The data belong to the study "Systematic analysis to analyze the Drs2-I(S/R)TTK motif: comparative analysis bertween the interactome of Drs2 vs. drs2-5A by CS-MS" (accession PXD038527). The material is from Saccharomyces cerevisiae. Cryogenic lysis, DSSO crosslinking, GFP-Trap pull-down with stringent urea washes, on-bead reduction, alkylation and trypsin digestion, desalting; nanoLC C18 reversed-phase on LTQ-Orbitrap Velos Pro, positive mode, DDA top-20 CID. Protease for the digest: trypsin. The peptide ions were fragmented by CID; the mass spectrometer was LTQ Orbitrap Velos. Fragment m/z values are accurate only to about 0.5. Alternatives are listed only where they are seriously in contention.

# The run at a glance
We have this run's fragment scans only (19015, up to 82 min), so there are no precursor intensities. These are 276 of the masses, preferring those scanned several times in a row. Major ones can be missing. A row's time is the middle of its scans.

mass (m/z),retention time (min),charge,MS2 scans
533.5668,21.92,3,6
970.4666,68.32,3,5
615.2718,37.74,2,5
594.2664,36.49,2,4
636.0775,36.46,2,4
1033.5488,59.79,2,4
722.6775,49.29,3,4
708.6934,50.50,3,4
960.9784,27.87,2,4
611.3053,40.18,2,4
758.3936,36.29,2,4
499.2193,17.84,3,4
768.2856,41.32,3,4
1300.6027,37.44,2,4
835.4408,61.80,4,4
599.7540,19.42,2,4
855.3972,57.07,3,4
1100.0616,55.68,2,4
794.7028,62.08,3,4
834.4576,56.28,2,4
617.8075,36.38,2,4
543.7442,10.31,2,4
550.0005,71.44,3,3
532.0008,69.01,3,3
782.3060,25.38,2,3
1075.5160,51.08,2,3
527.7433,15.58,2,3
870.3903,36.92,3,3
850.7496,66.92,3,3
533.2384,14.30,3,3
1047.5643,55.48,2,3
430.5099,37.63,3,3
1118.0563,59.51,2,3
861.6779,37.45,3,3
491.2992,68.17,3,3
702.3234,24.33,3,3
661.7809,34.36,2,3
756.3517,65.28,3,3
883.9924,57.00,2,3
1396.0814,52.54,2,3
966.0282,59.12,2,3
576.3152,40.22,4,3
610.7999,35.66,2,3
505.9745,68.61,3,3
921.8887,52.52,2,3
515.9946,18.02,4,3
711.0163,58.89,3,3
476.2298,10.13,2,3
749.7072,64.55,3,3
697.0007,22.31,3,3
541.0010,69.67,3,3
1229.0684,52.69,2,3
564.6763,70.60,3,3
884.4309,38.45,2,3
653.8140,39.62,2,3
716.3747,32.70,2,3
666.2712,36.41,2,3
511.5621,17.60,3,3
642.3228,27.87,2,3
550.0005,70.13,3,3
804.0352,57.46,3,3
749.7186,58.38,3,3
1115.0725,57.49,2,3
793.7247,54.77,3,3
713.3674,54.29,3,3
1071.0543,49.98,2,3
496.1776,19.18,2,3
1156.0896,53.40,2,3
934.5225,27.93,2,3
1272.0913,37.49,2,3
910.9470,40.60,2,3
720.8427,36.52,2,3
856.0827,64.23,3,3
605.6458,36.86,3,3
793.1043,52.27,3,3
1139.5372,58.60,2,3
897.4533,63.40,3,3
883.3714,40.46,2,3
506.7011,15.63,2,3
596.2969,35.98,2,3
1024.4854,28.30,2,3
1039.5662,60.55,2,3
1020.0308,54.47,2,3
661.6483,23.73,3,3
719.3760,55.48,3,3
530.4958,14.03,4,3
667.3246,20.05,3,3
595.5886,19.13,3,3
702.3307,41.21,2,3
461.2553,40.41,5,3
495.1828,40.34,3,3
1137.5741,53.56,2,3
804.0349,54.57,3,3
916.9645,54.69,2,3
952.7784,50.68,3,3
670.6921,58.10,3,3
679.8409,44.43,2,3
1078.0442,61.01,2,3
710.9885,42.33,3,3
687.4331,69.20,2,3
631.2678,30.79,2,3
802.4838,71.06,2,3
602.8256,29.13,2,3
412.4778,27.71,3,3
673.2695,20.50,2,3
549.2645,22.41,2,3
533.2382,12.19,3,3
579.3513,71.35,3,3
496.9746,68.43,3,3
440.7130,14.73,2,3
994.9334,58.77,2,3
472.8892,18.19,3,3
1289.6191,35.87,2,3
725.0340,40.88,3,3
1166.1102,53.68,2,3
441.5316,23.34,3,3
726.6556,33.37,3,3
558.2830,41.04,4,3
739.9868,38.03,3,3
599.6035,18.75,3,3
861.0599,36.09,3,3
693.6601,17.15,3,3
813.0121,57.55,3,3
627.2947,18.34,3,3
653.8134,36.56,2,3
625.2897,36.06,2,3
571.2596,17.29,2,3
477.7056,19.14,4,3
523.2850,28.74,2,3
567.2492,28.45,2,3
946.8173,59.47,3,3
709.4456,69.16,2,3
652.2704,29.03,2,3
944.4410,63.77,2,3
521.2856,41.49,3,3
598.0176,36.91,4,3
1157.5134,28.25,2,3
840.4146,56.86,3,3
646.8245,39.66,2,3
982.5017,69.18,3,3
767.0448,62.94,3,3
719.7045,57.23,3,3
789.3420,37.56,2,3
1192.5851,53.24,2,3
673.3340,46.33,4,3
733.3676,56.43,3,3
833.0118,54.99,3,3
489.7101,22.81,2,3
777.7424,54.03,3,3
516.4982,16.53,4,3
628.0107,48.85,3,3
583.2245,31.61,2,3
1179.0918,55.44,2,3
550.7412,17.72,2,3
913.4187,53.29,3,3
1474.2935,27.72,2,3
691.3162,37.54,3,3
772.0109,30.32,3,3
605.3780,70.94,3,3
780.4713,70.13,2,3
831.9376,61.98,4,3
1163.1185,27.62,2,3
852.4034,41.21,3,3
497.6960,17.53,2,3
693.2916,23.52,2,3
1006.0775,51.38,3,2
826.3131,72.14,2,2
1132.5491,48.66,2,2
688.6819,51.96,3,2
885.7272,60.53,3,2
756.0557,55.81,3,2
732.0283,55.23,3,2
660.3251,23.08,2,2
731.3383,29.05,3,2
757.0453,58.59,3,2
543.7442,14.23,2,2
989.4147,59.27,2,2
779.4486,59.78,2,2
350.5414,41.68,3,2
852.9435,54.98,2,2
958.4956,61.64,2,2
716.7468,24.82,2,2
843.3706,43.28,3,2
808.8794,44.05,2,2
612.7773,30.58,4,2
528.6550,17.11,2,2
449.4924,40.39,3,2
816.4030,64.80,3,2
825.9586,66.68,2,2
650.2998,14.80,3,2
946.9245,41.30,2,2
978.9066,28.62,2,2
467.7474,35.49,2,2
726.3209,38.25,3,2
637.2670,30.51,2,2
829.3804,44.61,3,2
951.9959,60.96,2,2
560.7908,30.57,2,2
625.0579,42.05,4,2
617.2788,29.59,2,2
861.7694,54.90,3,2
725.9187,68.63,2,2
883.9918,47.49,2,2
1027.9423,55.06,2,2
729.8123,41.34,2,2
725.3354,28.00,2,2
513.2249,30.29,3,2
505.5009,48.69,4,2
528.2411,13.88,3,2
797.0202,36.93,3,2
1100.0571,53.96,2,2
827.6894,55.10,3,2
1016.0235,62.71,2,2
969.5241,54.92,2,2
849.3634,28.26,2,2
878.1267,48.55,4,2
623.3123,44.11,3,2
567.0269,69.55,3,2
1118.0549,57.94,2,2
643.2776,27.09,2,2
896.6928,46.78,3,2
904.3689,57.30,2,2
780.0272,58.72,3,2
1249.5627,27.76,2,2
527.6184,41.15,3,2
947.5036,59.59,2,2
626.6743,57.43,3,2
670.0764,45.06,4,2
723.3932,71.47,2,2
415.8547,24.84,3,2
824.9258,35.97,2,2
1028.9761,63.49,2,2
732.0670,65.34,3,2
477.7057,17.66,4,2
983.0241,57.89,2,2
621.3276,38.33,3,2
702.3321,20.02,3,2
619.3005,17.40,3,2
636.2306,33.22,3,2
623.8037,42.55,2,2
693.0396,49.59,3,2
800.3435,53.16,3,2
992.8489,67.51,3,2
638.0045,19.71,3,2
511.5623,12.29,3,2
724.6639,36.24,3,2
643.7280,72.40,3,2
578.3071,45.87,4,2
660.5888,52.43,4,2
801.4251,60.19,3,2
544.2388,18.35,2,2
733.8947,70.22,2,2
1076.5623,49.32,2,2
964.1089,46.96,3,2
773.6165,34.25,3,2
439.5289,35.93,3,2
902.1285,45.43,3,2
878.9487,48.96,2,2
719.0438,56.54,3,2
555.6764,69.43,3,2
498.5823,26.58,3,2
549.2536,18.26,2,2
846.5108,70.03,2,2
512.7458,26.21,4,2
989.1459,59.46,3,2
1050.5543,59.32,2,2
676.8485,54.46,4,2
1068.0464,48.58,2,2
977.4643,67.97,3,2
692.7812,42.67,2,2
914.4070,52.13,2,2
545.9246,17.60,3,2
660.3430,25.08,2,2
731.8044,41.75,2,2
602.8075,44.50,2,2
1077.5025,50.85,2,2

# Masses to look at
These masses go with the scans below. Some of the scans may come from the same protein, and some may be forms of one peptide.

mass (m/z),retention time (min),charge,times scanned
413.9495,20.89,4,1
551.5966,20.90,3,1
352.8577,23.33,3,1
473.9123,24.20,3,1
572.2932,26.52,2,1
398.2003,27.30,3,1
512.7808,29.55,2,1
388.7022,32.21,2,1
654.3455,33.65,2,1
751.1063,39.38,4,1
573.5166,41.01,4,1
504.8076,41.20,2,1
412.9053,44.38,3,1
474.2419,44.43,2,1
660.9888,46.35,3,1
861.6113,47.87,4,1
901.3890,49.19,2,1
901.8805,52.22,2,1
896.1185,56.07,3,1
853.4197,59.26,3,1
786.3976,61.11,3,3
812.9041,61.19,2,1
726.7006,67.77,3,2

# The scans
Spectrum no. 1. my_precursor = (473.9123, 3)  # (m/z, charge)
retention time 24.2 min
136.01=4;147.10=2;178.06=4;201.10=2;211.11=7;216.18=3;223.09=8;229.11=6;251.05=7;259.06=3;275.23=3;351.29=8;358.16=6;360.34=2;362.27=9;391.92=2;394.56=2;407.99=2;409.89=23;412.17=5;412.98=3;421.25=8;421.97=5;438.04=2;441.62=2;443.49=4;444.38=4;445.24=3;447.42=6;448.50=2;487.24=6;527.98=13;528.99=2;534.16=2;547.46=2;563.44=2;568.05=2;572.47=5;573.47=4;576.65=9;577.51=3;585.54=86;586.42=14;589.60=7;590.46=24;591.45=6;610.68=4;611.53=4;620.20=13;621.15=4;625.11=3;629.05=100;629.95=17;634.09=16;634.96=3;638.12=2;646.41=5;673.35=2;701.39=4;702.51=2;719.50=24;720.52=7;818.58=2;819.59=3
Top candidate: YSDNVTNTLHKK, probability 99%
From: Chitin synthase 3 (CHS3, P29465)
Assignments:
147.10,y1
223.09,a2
251.05,b2
275.23,y2
421.25,y7 2+
527.98,y9 2+
576.65,y10-H2O 2+ or y10-NH3 2+
585.54,y10 2+
620.20,y11-H2O 2+ or y11-NH3 2+
629.05,y11 2+

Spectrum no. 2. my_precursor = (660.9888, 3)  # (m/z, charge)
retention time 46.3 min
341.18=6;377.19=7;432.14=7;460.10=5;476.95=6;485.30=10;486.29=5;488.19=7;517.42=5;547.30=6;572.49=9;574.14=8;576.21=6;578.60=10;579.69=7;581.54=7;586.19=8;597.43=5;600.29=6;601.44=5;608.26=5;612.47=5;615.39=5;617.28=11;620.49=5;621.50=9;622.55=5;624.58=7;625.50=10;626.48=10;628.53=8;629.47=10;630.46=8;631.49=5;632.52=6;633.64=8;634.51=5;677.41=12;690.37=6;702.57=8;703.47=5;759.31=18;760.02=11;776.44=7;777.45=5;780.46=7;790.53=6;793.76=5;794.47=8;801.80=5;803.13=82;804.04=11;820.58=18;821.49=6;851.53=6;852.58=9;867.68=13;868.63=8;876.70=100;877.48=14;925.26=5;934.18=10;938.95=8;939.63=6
Top candidate: NDFSNELQDKLTVNESK, probability 99%
From: Protein MUK1 (MUK1, Q02866)
Assignments:
377.19,b3
572.49,y10-H2O 2+
578.60,b5
677.41,y6
790.53,y7
803.13,y14 2+
820.58,b7
821.49,b7 13C
867.68,y15-H2O 2+
876.70,y15 2+
934.18,y16 2+

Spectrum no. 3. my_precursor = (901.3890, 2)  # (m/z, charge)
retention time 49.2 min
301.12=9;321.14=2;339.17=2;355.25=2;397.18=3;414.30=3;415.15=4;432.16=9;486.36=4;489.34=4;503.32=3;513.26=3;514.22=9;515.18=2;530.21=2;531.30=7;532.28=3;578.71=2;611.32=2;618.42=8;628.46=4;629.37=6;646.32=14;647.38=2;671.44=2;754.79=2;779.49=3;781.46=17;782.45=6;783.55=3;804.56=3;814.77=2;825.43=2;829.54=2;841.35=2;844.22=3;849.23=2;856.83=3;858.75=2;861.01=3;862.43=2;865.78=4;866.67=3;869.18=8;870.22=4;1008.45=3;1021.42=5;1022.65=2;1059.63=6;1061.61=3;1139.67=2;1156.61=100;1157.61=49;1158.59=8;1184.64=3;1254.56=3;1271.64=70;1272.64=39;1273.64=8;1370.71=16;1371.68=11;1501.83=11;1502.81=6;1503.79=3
Top candidate: NGEMVDPYDYENSLR, probability 99%
From: Chitin synthase 1 (CHS1, P08004)
Assignments:
301.12,b3
414.30,b4-H2O
415.15,b4-NH3
432.16,b4
489.34,y4
503.32,a5
513.26,b5-H2O
514.22,b5-NH3
515.18,b5-NH3 13C
531.30,b5
532.28,b5 13C
618.42,y5
629.37,b6-NH3
646.32,b6
647.38,b6 13C
781.46,y6
782.45,y6 13C
1021.42,b9
1059.63,y8
1156.61,y9
1157.61,y9 13C
1184.64,b10
1254.56,y10-NH3
1271.64,y10
1272.64,y10 13C
1370.71,y11
1371.68,y11 13C
1501.83,y12
1502.81,y12 13C

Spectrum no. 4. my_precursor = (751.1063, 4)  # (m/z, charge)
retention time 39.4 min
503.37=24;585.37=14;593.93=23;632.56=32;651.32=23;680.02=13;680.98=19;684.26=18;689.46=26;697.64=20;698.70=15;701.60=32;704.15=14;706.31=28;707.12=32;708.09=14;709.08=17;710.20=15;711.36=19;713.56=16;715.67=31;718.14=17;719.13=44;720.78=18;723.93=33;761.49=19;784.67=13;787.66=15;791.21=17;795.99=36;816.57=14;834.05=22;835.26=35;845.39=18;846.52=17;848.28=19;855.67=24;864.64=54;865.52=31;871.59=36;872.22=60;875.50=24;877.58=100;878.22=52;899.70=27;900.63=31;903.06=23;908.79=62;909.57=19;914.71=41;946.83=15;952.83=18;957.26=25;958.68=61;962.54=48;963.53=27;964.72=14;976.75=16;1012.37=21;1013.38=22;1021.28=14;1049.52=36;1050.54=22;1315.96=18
Top candidate: KNEPSYELQNAHSGLFHSSNEELTNR, probability 99%
From: Chitin synthase 1 (CHS1, P08004)
Assignments:
503.37,y4
632.56,y5
706.31,b12 2+
719.13,y19 3+ or b6
723.93,y12 2+
761.49,y6
795.99,y14 2+
834.05,b22 3+
835.26,b15 2+
845.39,y22 3+
848.28,b7
864.64,y15 2+
875.50,y7
877.58,y23 3+
908.79,b16 2+
957.26,y17 2+
958.68,y25 3+
962.54,y8
963.53,y8 13C
1021.28,y18 2+
1049.52,y9
1050.54,y9 13C
1315.96,y23 2+

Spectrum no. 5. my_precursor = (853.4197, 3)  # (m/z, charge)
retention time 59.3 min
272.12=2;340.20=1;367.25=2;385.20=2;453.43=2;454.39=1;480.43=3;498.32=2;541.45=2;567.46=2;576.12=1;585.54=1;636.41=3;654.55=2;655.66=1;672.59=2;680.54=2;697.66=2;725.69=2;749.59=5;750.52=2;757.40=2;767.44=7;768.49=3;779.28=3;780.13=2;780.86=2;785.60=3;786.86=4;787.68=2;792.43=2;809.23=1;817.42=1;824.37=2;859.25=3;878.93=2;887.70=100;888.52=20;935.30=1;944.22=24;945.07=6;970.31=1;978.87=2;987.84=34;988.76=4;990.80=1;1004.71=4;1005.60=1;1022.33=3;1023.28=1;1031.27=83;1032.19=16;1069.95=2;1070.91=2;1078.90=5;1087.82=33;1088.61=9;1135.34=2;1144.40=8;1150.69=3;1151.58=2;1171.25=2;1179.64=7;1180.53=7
Top candidate: SLALLSSLGC(+57.02)YQDGFAKDEINEK, probability 99%
From: Chitin synthase 1 (CHS1, P08004)
Assignments:
385.20,b4
480.43,b5-H2O
498.32,b5
672.59,b7
697.66,y12 2+
767.44,b8-H2O
768.49,b8-H2O 13C
785.60,b8
887.70,y15 2+
944.22,y16 2+
987.84,y17 2+
1031.27,y18 2+
1087.82,y19 2+
1150.69,y10
1151.58,y10 13C
1179.64,y21 2+

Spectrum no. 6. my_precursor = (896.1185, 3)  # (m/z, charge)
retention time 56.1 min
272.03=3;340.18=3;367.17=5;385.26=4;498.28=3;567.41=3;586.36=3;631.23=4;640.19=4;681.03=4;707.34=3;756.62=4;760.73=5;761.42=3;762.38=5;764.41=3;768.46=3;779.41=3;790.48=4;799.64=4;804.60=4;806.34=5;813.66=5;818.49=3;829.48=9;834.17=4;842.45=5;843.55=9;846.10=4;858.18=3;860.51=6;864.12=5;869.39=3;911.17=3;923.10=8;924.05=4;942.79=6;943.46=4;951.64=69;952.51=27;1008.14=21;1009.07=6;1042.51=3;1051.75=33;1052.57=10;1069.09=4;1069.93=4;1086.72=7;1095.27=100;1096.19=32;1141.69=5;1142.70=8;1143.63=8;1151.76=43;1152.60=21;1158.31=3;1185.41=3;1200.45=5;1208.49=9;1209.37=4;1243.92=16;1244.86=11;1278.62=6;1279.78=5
Relative to scan 5, the neutral mass is about 128.10 Da heavier. Recurring here: that scan's b4 and b5. Shifted by that mass, divided by the ion's charge: scan 5's y10 to 1278.62 (y11 here), y12 2+ to 761.42 (y13 2+ here), y15 2+ to 951.64 (y16 2+ here), y16 2+ to 1008.14 (y17 2+ here), y17 2+ to 1051.75 (y18 2+ here).
Top candidate: SLALLSSLGC(+57.02)YQDGFAKDEINEKK, probability 99%
From: Chitin synthase 1 (CHS1, P08004)
Assignments:
272.03,b3
385.26,b4
498.28,b5
567.41,b6-H2O
631.23,y5
761.42,y13 2+
829.48,y22 3+
923.10,y15 2+
951.64,y16 2+
1008.14,y17 2+
1051.75,y18 2+
1095.27,y19 2+
1151.76,y20 2+
1208.49,y21 2+
1243.92,y22 2+
1278.62,y11
1279.78,y11 13C

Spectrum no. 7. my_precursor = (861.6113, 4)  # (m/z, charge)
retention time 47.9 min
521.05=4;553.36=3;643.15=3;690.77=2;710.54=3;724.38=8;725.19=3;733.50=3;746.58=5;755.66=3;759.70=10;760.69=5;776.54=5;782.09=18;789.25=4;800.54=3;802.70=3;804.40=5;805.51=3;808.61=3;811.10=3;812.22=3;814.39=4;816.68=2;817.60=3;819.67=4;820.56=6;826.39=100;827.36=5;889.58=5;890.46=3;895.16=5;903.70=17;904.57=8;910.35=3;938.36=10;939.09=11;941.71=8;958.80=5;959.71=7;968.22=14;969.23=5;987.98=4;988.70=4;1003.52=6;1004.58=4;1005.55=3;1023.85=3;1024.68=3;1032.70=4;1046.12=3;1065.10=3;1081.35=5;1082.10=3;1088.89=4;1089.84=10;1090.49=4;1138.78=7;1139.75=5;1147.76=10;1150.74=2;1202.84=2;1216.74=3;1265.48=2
Top candidate: AMGDHTYLNFDDEENEDYEDVHAENTTLR, probability 99%
From: Phospholipid-transporting ATPase accessory subunit CDC50 (CDC50, P25656)
Assignments:
733.50,y6
759.70,y19-H2O 3+
776.54,b7
782.09,y13 2+
889.58,b8
890.46,b8 13C
903.70,y15 2+
941.71,y8 or b16 2+
968.22,y16 2+
1003.52,b9
1004.58,b9 13C
1089.84,y18 2+
1147.76,y19 2+
1150.74,b10

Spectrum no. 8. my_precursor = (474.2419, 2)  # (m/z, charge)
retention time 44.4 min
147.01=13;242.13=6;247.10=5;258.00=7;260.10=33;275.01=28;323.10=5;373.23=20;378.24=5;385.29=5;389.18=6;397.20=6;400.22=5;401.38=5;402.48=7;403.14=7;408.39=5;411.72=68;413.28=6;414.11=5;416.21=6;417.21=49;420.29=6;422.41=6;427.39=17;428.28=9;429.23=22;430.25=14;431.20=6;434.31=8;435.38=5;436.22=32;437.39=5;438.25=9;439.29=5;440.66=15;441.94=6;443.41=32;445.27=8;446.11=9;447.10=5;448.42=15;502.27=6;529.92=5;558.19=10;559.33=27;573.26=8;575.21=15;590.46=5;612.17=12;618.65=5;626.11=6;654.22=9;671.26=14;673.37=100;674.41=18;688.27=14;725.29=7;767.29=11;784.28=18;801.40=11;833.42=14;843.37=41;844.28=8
Top candidate: NC(+57.02)NWILK, probability 99%
From: Chitin synthase 1 (CHS1, P08004)
Assignments:
147.01,y1
242.13,y2-H2O
247.10,a2
258.00,b2-NH3
260.10,y2
275.01,b2
373.23,y3
389.18,b3
417.21,y6 2+
558.19,b4-NH3
559.33,y4
575.21,b4
671.26,b5-NH3
673.37,y5
674.41,y5 13C
688.27,b5
784.28,b6-NH3
801.40,b6
833.42,y6

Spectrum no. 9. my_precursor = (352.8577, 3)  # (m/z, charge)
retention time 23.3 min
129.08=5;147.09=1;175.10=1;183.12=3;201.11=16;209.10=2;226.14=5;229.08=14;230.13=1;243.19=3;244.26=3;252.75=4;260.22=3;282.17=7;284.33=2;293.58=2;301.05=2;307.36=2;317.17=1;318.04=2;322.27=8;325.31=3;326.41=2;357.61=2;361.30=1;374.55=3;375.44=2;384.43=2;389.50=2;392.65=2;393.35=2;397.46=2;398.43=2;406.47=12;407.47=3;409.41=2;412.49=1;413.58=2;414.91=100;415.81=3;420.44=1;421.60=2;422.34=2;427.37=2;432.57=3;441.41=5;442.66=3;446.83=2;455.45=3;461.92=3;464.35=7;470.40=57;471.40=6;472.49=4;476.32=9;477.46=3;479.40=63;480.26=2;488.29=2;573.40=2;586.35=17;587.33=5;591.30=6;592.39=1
Top candidate: VENKPQWR, probability 99%
From: Phospholipid-transporting ATPase accessory subunit CDC50 (CDC50, P25656)
Assignments:
201.11,a2
229.08,b2
406.47,y6-NH3 2+
414.91,y6 2+
470.40,y7-H2O 2+
479.40,y7 2+
586.35,y4
587.33,y4 13C

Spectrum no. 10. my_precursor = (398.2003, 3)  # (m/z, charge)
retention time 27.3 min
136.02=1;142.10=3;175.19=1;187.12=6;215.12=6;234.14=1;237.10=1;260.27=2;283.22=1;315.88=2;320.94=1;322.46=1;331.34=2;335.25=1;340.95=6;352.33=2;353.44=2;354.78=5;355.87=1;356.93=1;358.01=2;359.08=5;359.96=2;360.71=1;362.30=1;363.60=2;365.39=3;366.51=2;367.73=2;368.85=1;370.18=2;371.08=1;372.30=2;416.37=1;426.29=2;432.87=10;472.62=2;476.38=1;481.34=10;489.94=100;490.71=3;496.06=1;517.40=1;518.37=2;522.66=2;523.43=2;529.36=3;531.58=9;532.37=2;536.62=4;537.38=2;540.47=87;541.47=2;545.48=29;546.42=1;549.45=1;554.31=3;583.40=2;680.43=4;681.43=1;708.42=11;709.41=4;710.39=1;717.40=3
Top candidate: ITNFYQNHR, probability 99%
From: Phospholipid-transporting ATPase accessory subunit CDC50 (CDC50, P25656)
Assignments:
187.12,a2
215.12,b2
426.29,y3
432.87,y6 2+
481.34,y7-NH3 2+
489.94,y7 2+
531.58,y8-H2O 2+ or y8-NH3 2+
540.47,y8 2+
554.31,y4
717.40,y5

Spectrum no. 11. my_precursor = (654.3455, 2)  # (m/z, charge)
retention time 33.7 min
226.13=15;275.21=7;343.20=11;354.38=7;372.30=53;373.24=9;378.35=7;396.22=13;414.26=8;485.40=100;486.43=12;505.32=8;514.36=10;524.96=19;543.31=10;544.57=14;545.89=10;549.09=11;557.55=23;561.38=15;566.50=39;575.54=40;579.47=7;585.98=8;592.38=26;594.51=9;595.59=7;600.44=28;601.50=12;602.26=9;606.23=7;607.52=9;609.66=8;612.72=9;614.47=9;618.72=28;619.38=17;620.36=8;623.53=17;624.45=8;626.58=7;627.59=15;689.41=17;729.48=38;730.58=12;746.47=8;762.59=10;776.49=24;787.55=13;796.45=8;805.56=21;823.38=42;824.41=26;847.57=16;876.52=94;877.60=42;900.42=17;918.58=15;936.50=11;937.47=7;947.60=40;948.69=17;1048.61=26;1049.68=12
Top candidate: ASTTAFEDIPKK, probability 99%
From: Phospholipid-transporting ATPase accessory subunit CDC50 (CDC50, P25656)
Assignments:
275.21,y2
343.20,b4-H2O
354.38,y3-H2O
372.30,y3
373.24,y3 13C
414.26,b5-H2O
485.40,y4
486.43,y4 13C
524.96,y9 2+
561.38,b6-H2O
566.50,y10-H2O 2+
575.54,y10 2+
579.47,b6
600.44,y5
601.50,y5 13C
729.48,y6
730.58,y6 13C
823.38,b8
824.41,b8 13C
876.52,y7
877.60,y7 13C
936.50,b9
937.47,b9 13C
947.60,y8
948.69,y8 13C
1048.61,y9
1049.68,y9 13C

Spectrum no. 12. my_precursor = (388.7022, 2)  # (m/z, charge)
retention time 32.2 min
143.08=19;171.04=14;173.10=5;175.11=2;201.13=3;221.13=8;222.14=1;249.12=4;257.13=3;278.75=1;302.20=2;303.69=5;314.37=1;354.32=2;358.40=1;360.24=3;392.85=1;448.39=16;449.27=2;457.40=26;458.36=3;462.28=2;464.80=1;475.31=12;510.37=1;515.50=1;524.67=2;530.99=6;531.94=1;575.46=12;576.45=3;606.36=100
Top candidate: GIMDNVK, probability 98%
From: Chitin synthase 1 (CHS1, P08004)
Assignments:
143.08,a2
171.04,b2
303.69,y5 2+
360.24,y3
475.31,y4
606.36,y5

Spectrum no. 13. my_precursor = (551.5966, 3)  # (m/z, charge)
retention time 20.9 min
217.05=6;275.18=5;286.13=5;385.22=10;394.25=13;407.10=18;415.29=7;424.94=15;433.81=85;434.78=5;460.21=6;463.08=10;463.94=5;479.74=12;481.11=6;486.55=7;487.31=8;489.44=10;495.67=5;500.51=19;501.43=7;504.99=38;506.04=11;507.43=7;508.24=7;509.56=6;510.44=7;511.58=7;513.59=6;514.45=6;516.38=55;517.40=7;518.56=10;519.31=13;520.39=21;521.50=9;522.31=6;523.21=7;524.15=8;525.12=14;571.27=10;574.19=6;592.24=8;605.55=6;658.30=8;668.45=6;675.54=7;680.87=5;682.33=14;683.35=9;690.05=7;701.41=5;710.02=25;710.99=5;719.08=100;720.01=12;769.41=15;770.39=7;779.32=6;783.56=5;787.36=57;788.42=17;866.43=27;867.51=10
Top candidate: SESRPTEPSYDEKK, probability 99%
From: Chitin synthase 1 (CHS1, P08004)
Assignments:
217.05,b2
275.18,y2
286.13,b3-H2O
385.22,y6 2+ or b7-H2O 2+
394.25,b7 2+
424.94,y7-H2O 2+
433.81,y7 2+
460.21,b4
479.74,y12 3+
489.44,y8-H2O 2+
519.31,y4
658.30,b6
682.33,y5
710.02,y12-H2O 2+
719.08,y12 2+
769.41,y6
770.39,y6 13C
783.56,y13 2+
787.36,b7
788.42,b7 13C
866.43,y7
867.51,y7 13C

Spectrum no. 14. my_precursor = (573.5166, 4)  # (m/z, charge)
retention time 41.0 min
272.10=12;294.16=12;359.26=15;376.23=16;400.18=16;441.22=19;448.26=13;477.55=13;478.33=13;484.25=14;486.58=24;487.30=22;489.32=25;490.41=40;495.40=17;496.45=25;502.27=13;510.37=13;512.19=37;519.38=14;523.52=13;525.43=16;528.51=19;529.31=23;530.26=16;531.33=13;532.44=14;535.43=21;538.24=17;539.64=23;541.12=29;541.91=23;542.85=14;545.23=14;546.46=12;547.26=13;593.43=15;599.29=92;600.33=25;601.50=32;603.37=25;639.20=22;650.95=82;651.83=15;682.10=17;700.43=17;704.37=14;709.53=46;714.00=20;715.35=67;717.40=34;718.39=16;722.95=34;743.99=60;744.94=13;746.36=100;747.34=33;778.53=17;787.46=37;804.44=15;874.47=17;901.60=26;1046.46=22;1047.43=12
Top candidate: TMDKHTNDIEDWSNNIQTK with an M+1 precursor, probability 99%
From: Chitin synthase 3 (CHS3, P29465)
Assignments:
359.26,y6 2+ or y3-NH3
376.23,y3
489.32,y4
593.43,b10 2+
601.50,b15 3+
603.37,y5
650.95,b11 2+
715.35,b18 3+
717.40,y6
718.39,y6 13C
743.99,b12 2+
787.46,b13 2+
804.44,y7
901.60,b15 2+

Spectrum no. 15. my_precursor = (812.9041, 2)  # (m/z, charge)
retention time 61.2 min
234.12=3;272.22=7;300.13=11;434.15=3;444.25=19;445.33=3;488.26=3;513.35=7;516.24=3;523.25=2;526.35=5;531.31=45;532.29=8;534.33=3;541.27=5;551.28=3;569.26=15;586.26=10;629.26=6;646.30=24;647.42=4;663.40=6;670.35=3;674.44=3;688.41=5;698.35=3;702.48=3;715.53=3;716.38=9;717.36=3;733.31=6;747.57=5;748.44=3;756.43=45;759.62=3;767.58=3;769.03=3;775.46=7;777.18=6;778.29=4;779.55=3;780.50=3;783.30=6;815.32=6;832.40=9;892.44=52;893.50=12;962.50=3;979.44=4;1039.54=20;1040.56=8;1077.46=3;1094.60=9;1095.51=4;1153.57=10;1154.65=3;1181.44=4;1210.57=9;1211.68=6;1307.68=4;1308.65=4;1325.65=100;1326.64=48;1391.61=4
Top candidate: LWN(+0.98)GNFVFDSPISK, probability 95%
From: Chitin synthase 1 (CHS1, P08004)
Assignments:
234.12,y2
272.22,a2
300.13,b2
444.25,y4
445.33,y4 13C
513.35,y5-H2O
531.31,y5
532.29,y5 13C
569.26,b5-NH3
586.26,b5
629.26,y6-NH3
646.30,y6
647.42,y6 13C
663.40,y12 2+
716.38,b6-NH3
717.36,b6-NH3 13C
733.31,b6
756.43,y13 2+
775.46,y7-H2O
815.32,b7-NH3
832.40,b7
892.44,y8
893.50,y8 13C
962.50,b8-NH3
979.44,b8
1039.54,y9
1040.56,y9 13C
1077.46,b9-NH3
1094.60,b9
1095.51,b9 13C
1153.57,y10
1154.65,y10 13C
1181.44,b10
1210.57,y11
1211.68,y11 13C
1307.68,y12-H2O
1325.65,y12
1326.64,y12 13C
1391.61,b12

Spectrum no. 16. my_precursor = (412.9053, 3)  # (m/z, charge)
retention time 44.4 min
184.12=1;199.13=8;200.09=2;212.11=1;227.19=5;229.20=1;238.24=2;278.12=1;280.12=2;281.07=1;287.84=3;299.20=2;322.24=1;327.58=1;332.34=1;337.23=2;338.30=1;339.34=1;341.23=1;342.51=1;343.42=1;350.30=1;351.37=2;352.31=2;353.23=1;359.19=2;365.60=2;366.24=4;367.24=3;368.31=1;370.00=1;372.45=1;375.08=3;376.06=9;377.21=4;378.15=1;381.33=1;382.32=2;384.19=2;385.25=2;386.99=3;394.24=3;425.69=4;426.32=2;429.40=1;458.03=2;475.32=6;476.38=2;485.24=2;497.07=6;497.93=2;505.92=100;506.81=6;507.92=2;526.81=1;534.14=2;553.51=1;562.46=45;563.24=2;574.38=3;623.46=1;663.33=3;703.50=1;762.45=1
Top candidate: ILC(+57.02)FEVVTKK, probability 99%
From: Chitin synthase 1 (CHS1, P08004)
Assignments:
199.13,a2
227.19,b2
287.84,y5 2+
376.06,y3
425.69,y7 2+
475.32,y4
476.38,y4 13C
505.92,y8 2+
562.46,y9 2+
574.38,y5
663.33,b5

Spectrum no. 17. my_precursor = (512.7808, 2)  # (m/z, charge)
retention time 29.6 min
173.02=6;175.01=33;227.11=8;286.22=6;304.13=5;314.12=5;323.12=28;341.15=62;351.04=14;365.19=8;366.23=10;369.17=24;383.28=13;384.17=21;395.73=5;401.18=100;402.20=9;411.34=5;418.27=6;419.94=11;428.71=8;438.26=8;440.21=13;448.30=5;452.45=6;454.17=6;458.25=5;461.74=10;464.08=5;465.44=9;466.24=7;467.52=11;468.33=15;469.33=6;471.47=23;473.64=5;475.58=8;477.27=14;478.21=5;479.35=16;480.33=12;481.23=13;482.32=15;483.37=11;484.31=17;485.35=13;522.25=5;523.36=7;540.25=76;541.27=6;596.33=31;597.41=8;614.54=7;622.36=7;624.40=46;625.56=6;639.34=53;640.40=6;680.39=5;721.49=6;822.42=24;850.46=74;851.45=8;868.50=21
Top candidate: (-17.03)-QGSLVRPER, probability 99%
From: Chitin synthase 3 (CHS3, P29465)
Assignments:
175.01,y1
286.22,y2-H2O
304.13,y2
369.17,b4
383.28,y3-H2O
384.17,y3-NH3
401.18,y3
402.20,y3 13C
428.71,y7 2+
440.21,a5
468.33,b5
469.33,b5 13C
540.25,y4-NH3
541.27,y4-NH3 13C
624.40,b6
625.56,b6 13C
639.34,y5-NH3
640.40,y5-NH3 13C
721.49,b7
822.42,a8
850.46,b8
851.45,b8 13C

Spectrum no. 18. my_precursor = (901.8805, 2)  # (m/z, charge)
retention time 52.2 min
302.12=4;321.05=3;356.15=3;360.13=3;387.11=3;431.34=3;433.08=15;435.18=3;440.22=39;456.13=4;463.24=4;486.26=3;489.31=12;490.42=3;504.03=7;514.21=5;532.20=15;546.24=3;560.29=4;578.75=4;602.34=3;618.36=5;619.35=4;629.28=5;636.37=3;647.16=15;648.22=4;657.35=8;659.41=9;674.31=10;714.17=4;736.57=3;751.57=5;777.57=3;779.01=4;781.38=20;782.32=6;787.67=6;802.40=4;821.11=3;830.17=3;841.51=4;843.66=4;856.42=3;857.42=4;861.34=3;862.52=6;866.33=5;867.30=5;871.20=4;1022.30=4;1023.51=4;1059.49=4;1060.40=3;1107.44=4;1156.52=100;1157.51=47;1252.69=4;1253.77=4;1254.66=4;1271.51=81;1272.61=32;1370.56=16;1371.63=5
Compared with scan 3, the neutral mass is about 0.98 Da heavier. The peaks in common include that scan's y4, y5, y6, y8, y9, y10 and y11.
Top candidate: N(+0.98)GEMVDPYDYENSLR, probability 95%
From: Chitin synthase 1 (CHS1, P08004)
Assignments:
302.12,b3
433.08,b4
489.31,y4
490.42,y4 13C
514.21,b5-H2O
532.20,b5
578.75,y9 2+
618.36,y5
629.28,b6-H2O
636.37,y10 2+
647.16,b6
648.22,b6 13C
781.38,y6
782.32,y6 13C
1022.30,b9
1059.49,y8
1060.40,y8 13C
1156.52,y9
1157.51,y9 13C
1271.51,y10
1272.61,y10 13C
1370.56,y11
1371.63,y11 13C

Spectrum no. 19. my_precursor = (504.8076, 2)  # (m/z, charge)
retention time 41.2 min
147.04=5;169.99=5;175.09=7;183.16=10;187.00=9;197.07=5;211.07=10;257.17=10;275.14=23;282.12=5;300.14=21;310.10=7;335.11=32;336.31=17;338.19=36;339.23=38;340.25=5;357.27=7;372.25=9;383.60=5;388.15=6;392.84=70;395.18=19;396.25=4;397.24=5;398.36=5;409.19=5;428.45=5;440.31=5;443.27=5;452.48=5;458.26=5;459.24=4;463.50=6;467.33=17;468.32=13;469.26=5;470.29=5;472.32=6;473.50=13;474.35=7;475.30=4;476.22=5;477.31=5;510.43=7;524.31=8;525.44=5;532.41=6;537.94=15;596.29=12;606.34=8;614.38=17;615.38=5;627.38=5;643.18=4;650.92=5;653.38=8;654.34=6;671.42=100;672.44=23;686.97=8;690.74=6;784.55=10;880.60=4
Top candidate: (-17.03)-QILGEPIKK, probability 99%
From: Phospholipid-transporting ATPase accessory subunit CDC50 (CDC50, P25656)
Assignments:
147.04,y1
197.07,a2
257.17,y2-H2O
275.14,y2
338.19,b3
392.84,y7 2+
395.18,b4
396.25,b4 13C
467.33,y4-H2O
524.31,b5
596.29,y5-H2O
614.38,y5
615.38,y5 13C
653.38,y6-H2O
671.42,y6
672.44,y6 13C
784.55,y7
880.60,y8-NH3

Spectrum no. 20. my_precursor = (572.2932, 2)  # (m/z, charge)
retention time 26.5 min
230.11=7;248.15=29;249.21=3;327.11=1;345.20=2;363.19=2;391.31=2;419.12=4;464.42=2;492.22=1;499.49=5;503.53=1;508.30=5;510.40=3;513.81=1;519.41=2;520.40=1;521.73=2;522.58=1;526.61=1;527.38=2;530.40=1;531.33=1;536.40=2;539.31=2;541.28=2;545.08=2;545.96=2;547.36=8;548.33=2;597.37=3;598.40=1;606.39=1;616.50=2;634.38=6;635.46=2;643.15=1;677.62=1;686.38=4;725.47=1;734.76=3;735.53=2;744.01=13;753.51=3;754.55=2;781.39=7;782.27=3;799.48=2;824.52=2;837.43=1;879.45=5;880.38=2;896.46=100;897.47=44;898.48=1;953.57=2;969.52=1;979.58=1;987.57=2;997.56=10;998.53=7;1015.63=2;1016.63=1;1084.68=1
Top candidate: RYVQSFDTK, probability 99%
From: Phospholipid-transporting ATPase accessory subunit CDC50 (CDC50, P25656)
Assignments:
230.11,y2-H2O
248.15,y2
363.19,y3
510.40,y4
519.41,a4
547.36,b4
548.33,b4 13C
597.37,y5
598.40,y5 13C
634.38,b5
635.46,b5 13C
753.51,a6
781.39,b6
782.27,b6 13C
879.45,b7-NH3
880.38,b7-NH3 13C
896.46,b7
897.47,b7 13C
997.56,b8
998.53,b8 13C

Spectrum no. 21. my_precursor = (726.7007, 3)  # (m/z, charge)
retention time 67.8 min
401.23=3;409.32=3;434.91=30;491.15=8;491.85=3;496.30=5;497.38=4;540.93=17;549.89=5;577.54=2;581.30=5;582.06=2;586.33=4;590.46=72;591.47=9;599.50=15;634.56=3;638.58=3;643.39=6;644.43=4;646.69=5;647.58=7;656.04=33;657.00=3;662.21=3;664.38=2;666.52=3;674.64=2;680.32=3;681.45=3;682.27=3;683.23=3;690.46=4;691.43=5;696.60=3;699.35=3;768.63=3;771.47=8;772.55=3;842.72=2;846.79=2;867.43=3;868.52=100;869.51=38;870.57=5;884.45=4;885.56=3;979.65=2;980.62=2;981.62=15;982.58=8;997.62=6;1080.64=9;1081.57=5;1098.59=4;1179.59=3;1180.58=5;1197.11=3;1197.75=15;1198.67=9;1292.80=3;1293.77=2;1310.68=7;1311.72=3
Top candidate: TTESNFGFITVLPGAFSAYR, probability 99%
From: Chitin synthase 1 (CHS1, P08004)
Assignments:
401.23,b4-H2O
409.32,y3
434.91,y8 2+
496.30,y4
540.93,y10 2+ or b10-H2O 2+
549.89,b10 2+
590.46,b11-H2O 2+
599.50,b11 2+
643.39,y5
656.04,b12 2+
680.32,b6
771.47,y7
772.55,y7 13C
867.43,b8-NH3
868.52,y8
869.51,y8 13C
884.45,b8
981.62,y9
982.58,y9 13C
997.62,b9
1080.64,y10
1098.59,b10
1197.75,b11
1198.67,b11 13C
1310.68,b12
1311.72,b12 13C

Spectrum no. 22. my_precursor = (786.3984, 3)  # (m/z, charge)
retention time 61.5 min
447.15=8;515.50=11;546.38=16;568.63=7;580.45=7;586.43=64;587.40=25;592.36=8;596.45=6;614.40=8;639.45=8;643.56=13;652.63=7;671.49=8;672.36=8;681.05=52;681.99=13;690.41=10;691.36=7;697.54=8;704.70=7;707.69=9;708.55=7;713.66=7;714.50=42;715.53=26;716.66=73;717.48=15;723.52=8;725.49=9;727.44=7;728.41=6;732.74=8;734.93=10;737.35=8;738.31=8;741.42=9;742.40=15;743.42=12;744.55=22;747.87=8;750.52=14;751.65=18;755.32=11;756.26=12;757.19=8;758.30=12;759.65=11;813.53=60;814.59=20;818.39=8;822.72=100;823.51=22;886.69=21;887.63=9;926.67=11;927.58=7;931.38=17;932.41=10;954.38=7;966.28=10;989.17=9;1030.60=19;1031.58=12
Top candidate: no peptide assigned

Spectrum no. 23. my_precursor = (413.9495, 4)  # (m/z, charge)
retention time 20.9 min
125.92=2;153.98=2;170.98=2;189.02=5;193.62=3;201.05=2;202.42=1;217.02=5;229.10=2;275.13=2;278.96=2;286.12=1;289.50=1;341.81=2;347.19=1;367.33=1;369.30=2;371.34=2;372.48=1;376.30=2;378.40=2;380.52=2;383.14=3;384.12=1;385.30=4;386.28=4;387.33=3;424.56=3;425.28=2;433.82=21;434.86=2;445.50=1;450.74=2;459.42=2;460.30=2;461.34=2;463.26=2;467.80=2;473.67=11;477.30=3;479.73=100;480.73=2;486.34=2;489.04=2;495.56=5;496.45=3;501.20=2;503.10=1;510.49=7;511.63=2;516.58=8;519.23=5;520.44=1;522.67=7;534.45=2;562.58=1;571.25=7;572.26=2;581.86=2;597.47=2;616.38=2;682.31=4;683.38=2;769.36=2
Same neutral mass as scan 13, in a different charge state and at about the same time. The peaks in common include scan 13's b2, y4, y5 and y12 3+.
Top candidate: SESRPTEPSYDEKK, probability 99%
From: Chitin synthase 1 (CHS1, P08004)
Assignments:
189.02,a2
217.02,b2
433.82,y7 2+ or b8-H2O 2+
473.67,y12-H2O 3+
479.73,y12 3+
486.34,b9 2+
516.58,y13-H2O 3+
519.23,y4
682.31,y5
683.38,y5 13C

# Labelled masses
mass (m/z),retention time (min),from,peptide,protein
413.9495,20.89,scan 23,SESRPTEPSYDEKK,CHS1
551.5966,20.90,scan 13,SESRPTEPSYDEKK,CHS1
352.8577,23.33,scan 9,VENKPQWR,CDC50
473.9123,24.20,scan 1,YSDNVTNTLHKK,CHS3
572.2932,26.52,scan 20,RYVQSFDTK,CDC50
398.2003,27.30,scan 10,ITNFYQNHR,CDC50
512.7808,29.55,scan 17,(-17.03)-QGSLVRPER,CHS3
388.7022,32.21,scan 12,GIMDNVK,CHS1
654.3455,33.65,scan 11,ASTTAFEDIPKK,CDC50
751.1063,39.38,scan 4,KNEPSYELQNAHSGLFHSSNEELTNR,CHS1
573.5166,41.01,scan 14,TMDKHTNDIEDWSNNIQTK with an M+1 precursor,CHS3
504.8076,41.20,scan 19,(-17.03)-QILGEPIKK,CDC50
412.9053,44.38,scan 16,ILC(+57.02)FEVVTKK,CHS1
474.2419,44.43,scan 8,NC(+57.02)NWILK,CHS1
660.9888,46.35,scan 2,NDFSNELQDKLTVNESK,MUK1
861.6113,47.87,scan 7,AMGDHTYLNFDDEENEDYEDVHAENTTLR,CDC50
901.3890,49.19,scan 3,NGEMVDPYDYENSLR,CHS1
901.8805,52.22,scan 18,N(+0.98)GEMVDPYDYENSLR,CHS1
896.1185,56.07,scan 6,SLALLSSLGC(+57.02)YQDGFAKDEINEKK,CHS1
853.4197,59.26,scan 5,SLALLSSLGC(+57.02)YQDGFAKDEINEK,CHS1
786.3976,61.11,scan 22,unassigned,-
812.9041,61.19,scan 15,LWN(+0.98)GNFVFDSPISK,CHS1
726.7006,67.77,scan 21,TTESNFGFITVLPGAFSAYR,CHS1

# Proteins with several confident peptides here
- Scans 1, 14 and 17: 3 peptides of Chitin synthase 3 (CHS3, P29465). These scans cover residues 38-46, 493-511 and 935-946 of its 1165 residues.
- Scans 3, 4, 5, 6, 8, 12, 13, 15, 16, 18, 21 and 23: 10 peptides of Chitin synthase 1 (CHS1, P08004). These scans cover residues 17-42, 258-272, 380-393, 468-474, 509-532, 663-682, 719-735 and 1019-1032 of its 1131 residues.
- Scans 7, 9, 10, 11, 19 and 20: 6 peptides of Phospholipid-transporting ATPase accessory subunit CDC50 (CDC50, P25656). These scans cover residues 84-95, 105-112, 143-169 and 360-388 of its 391 residues.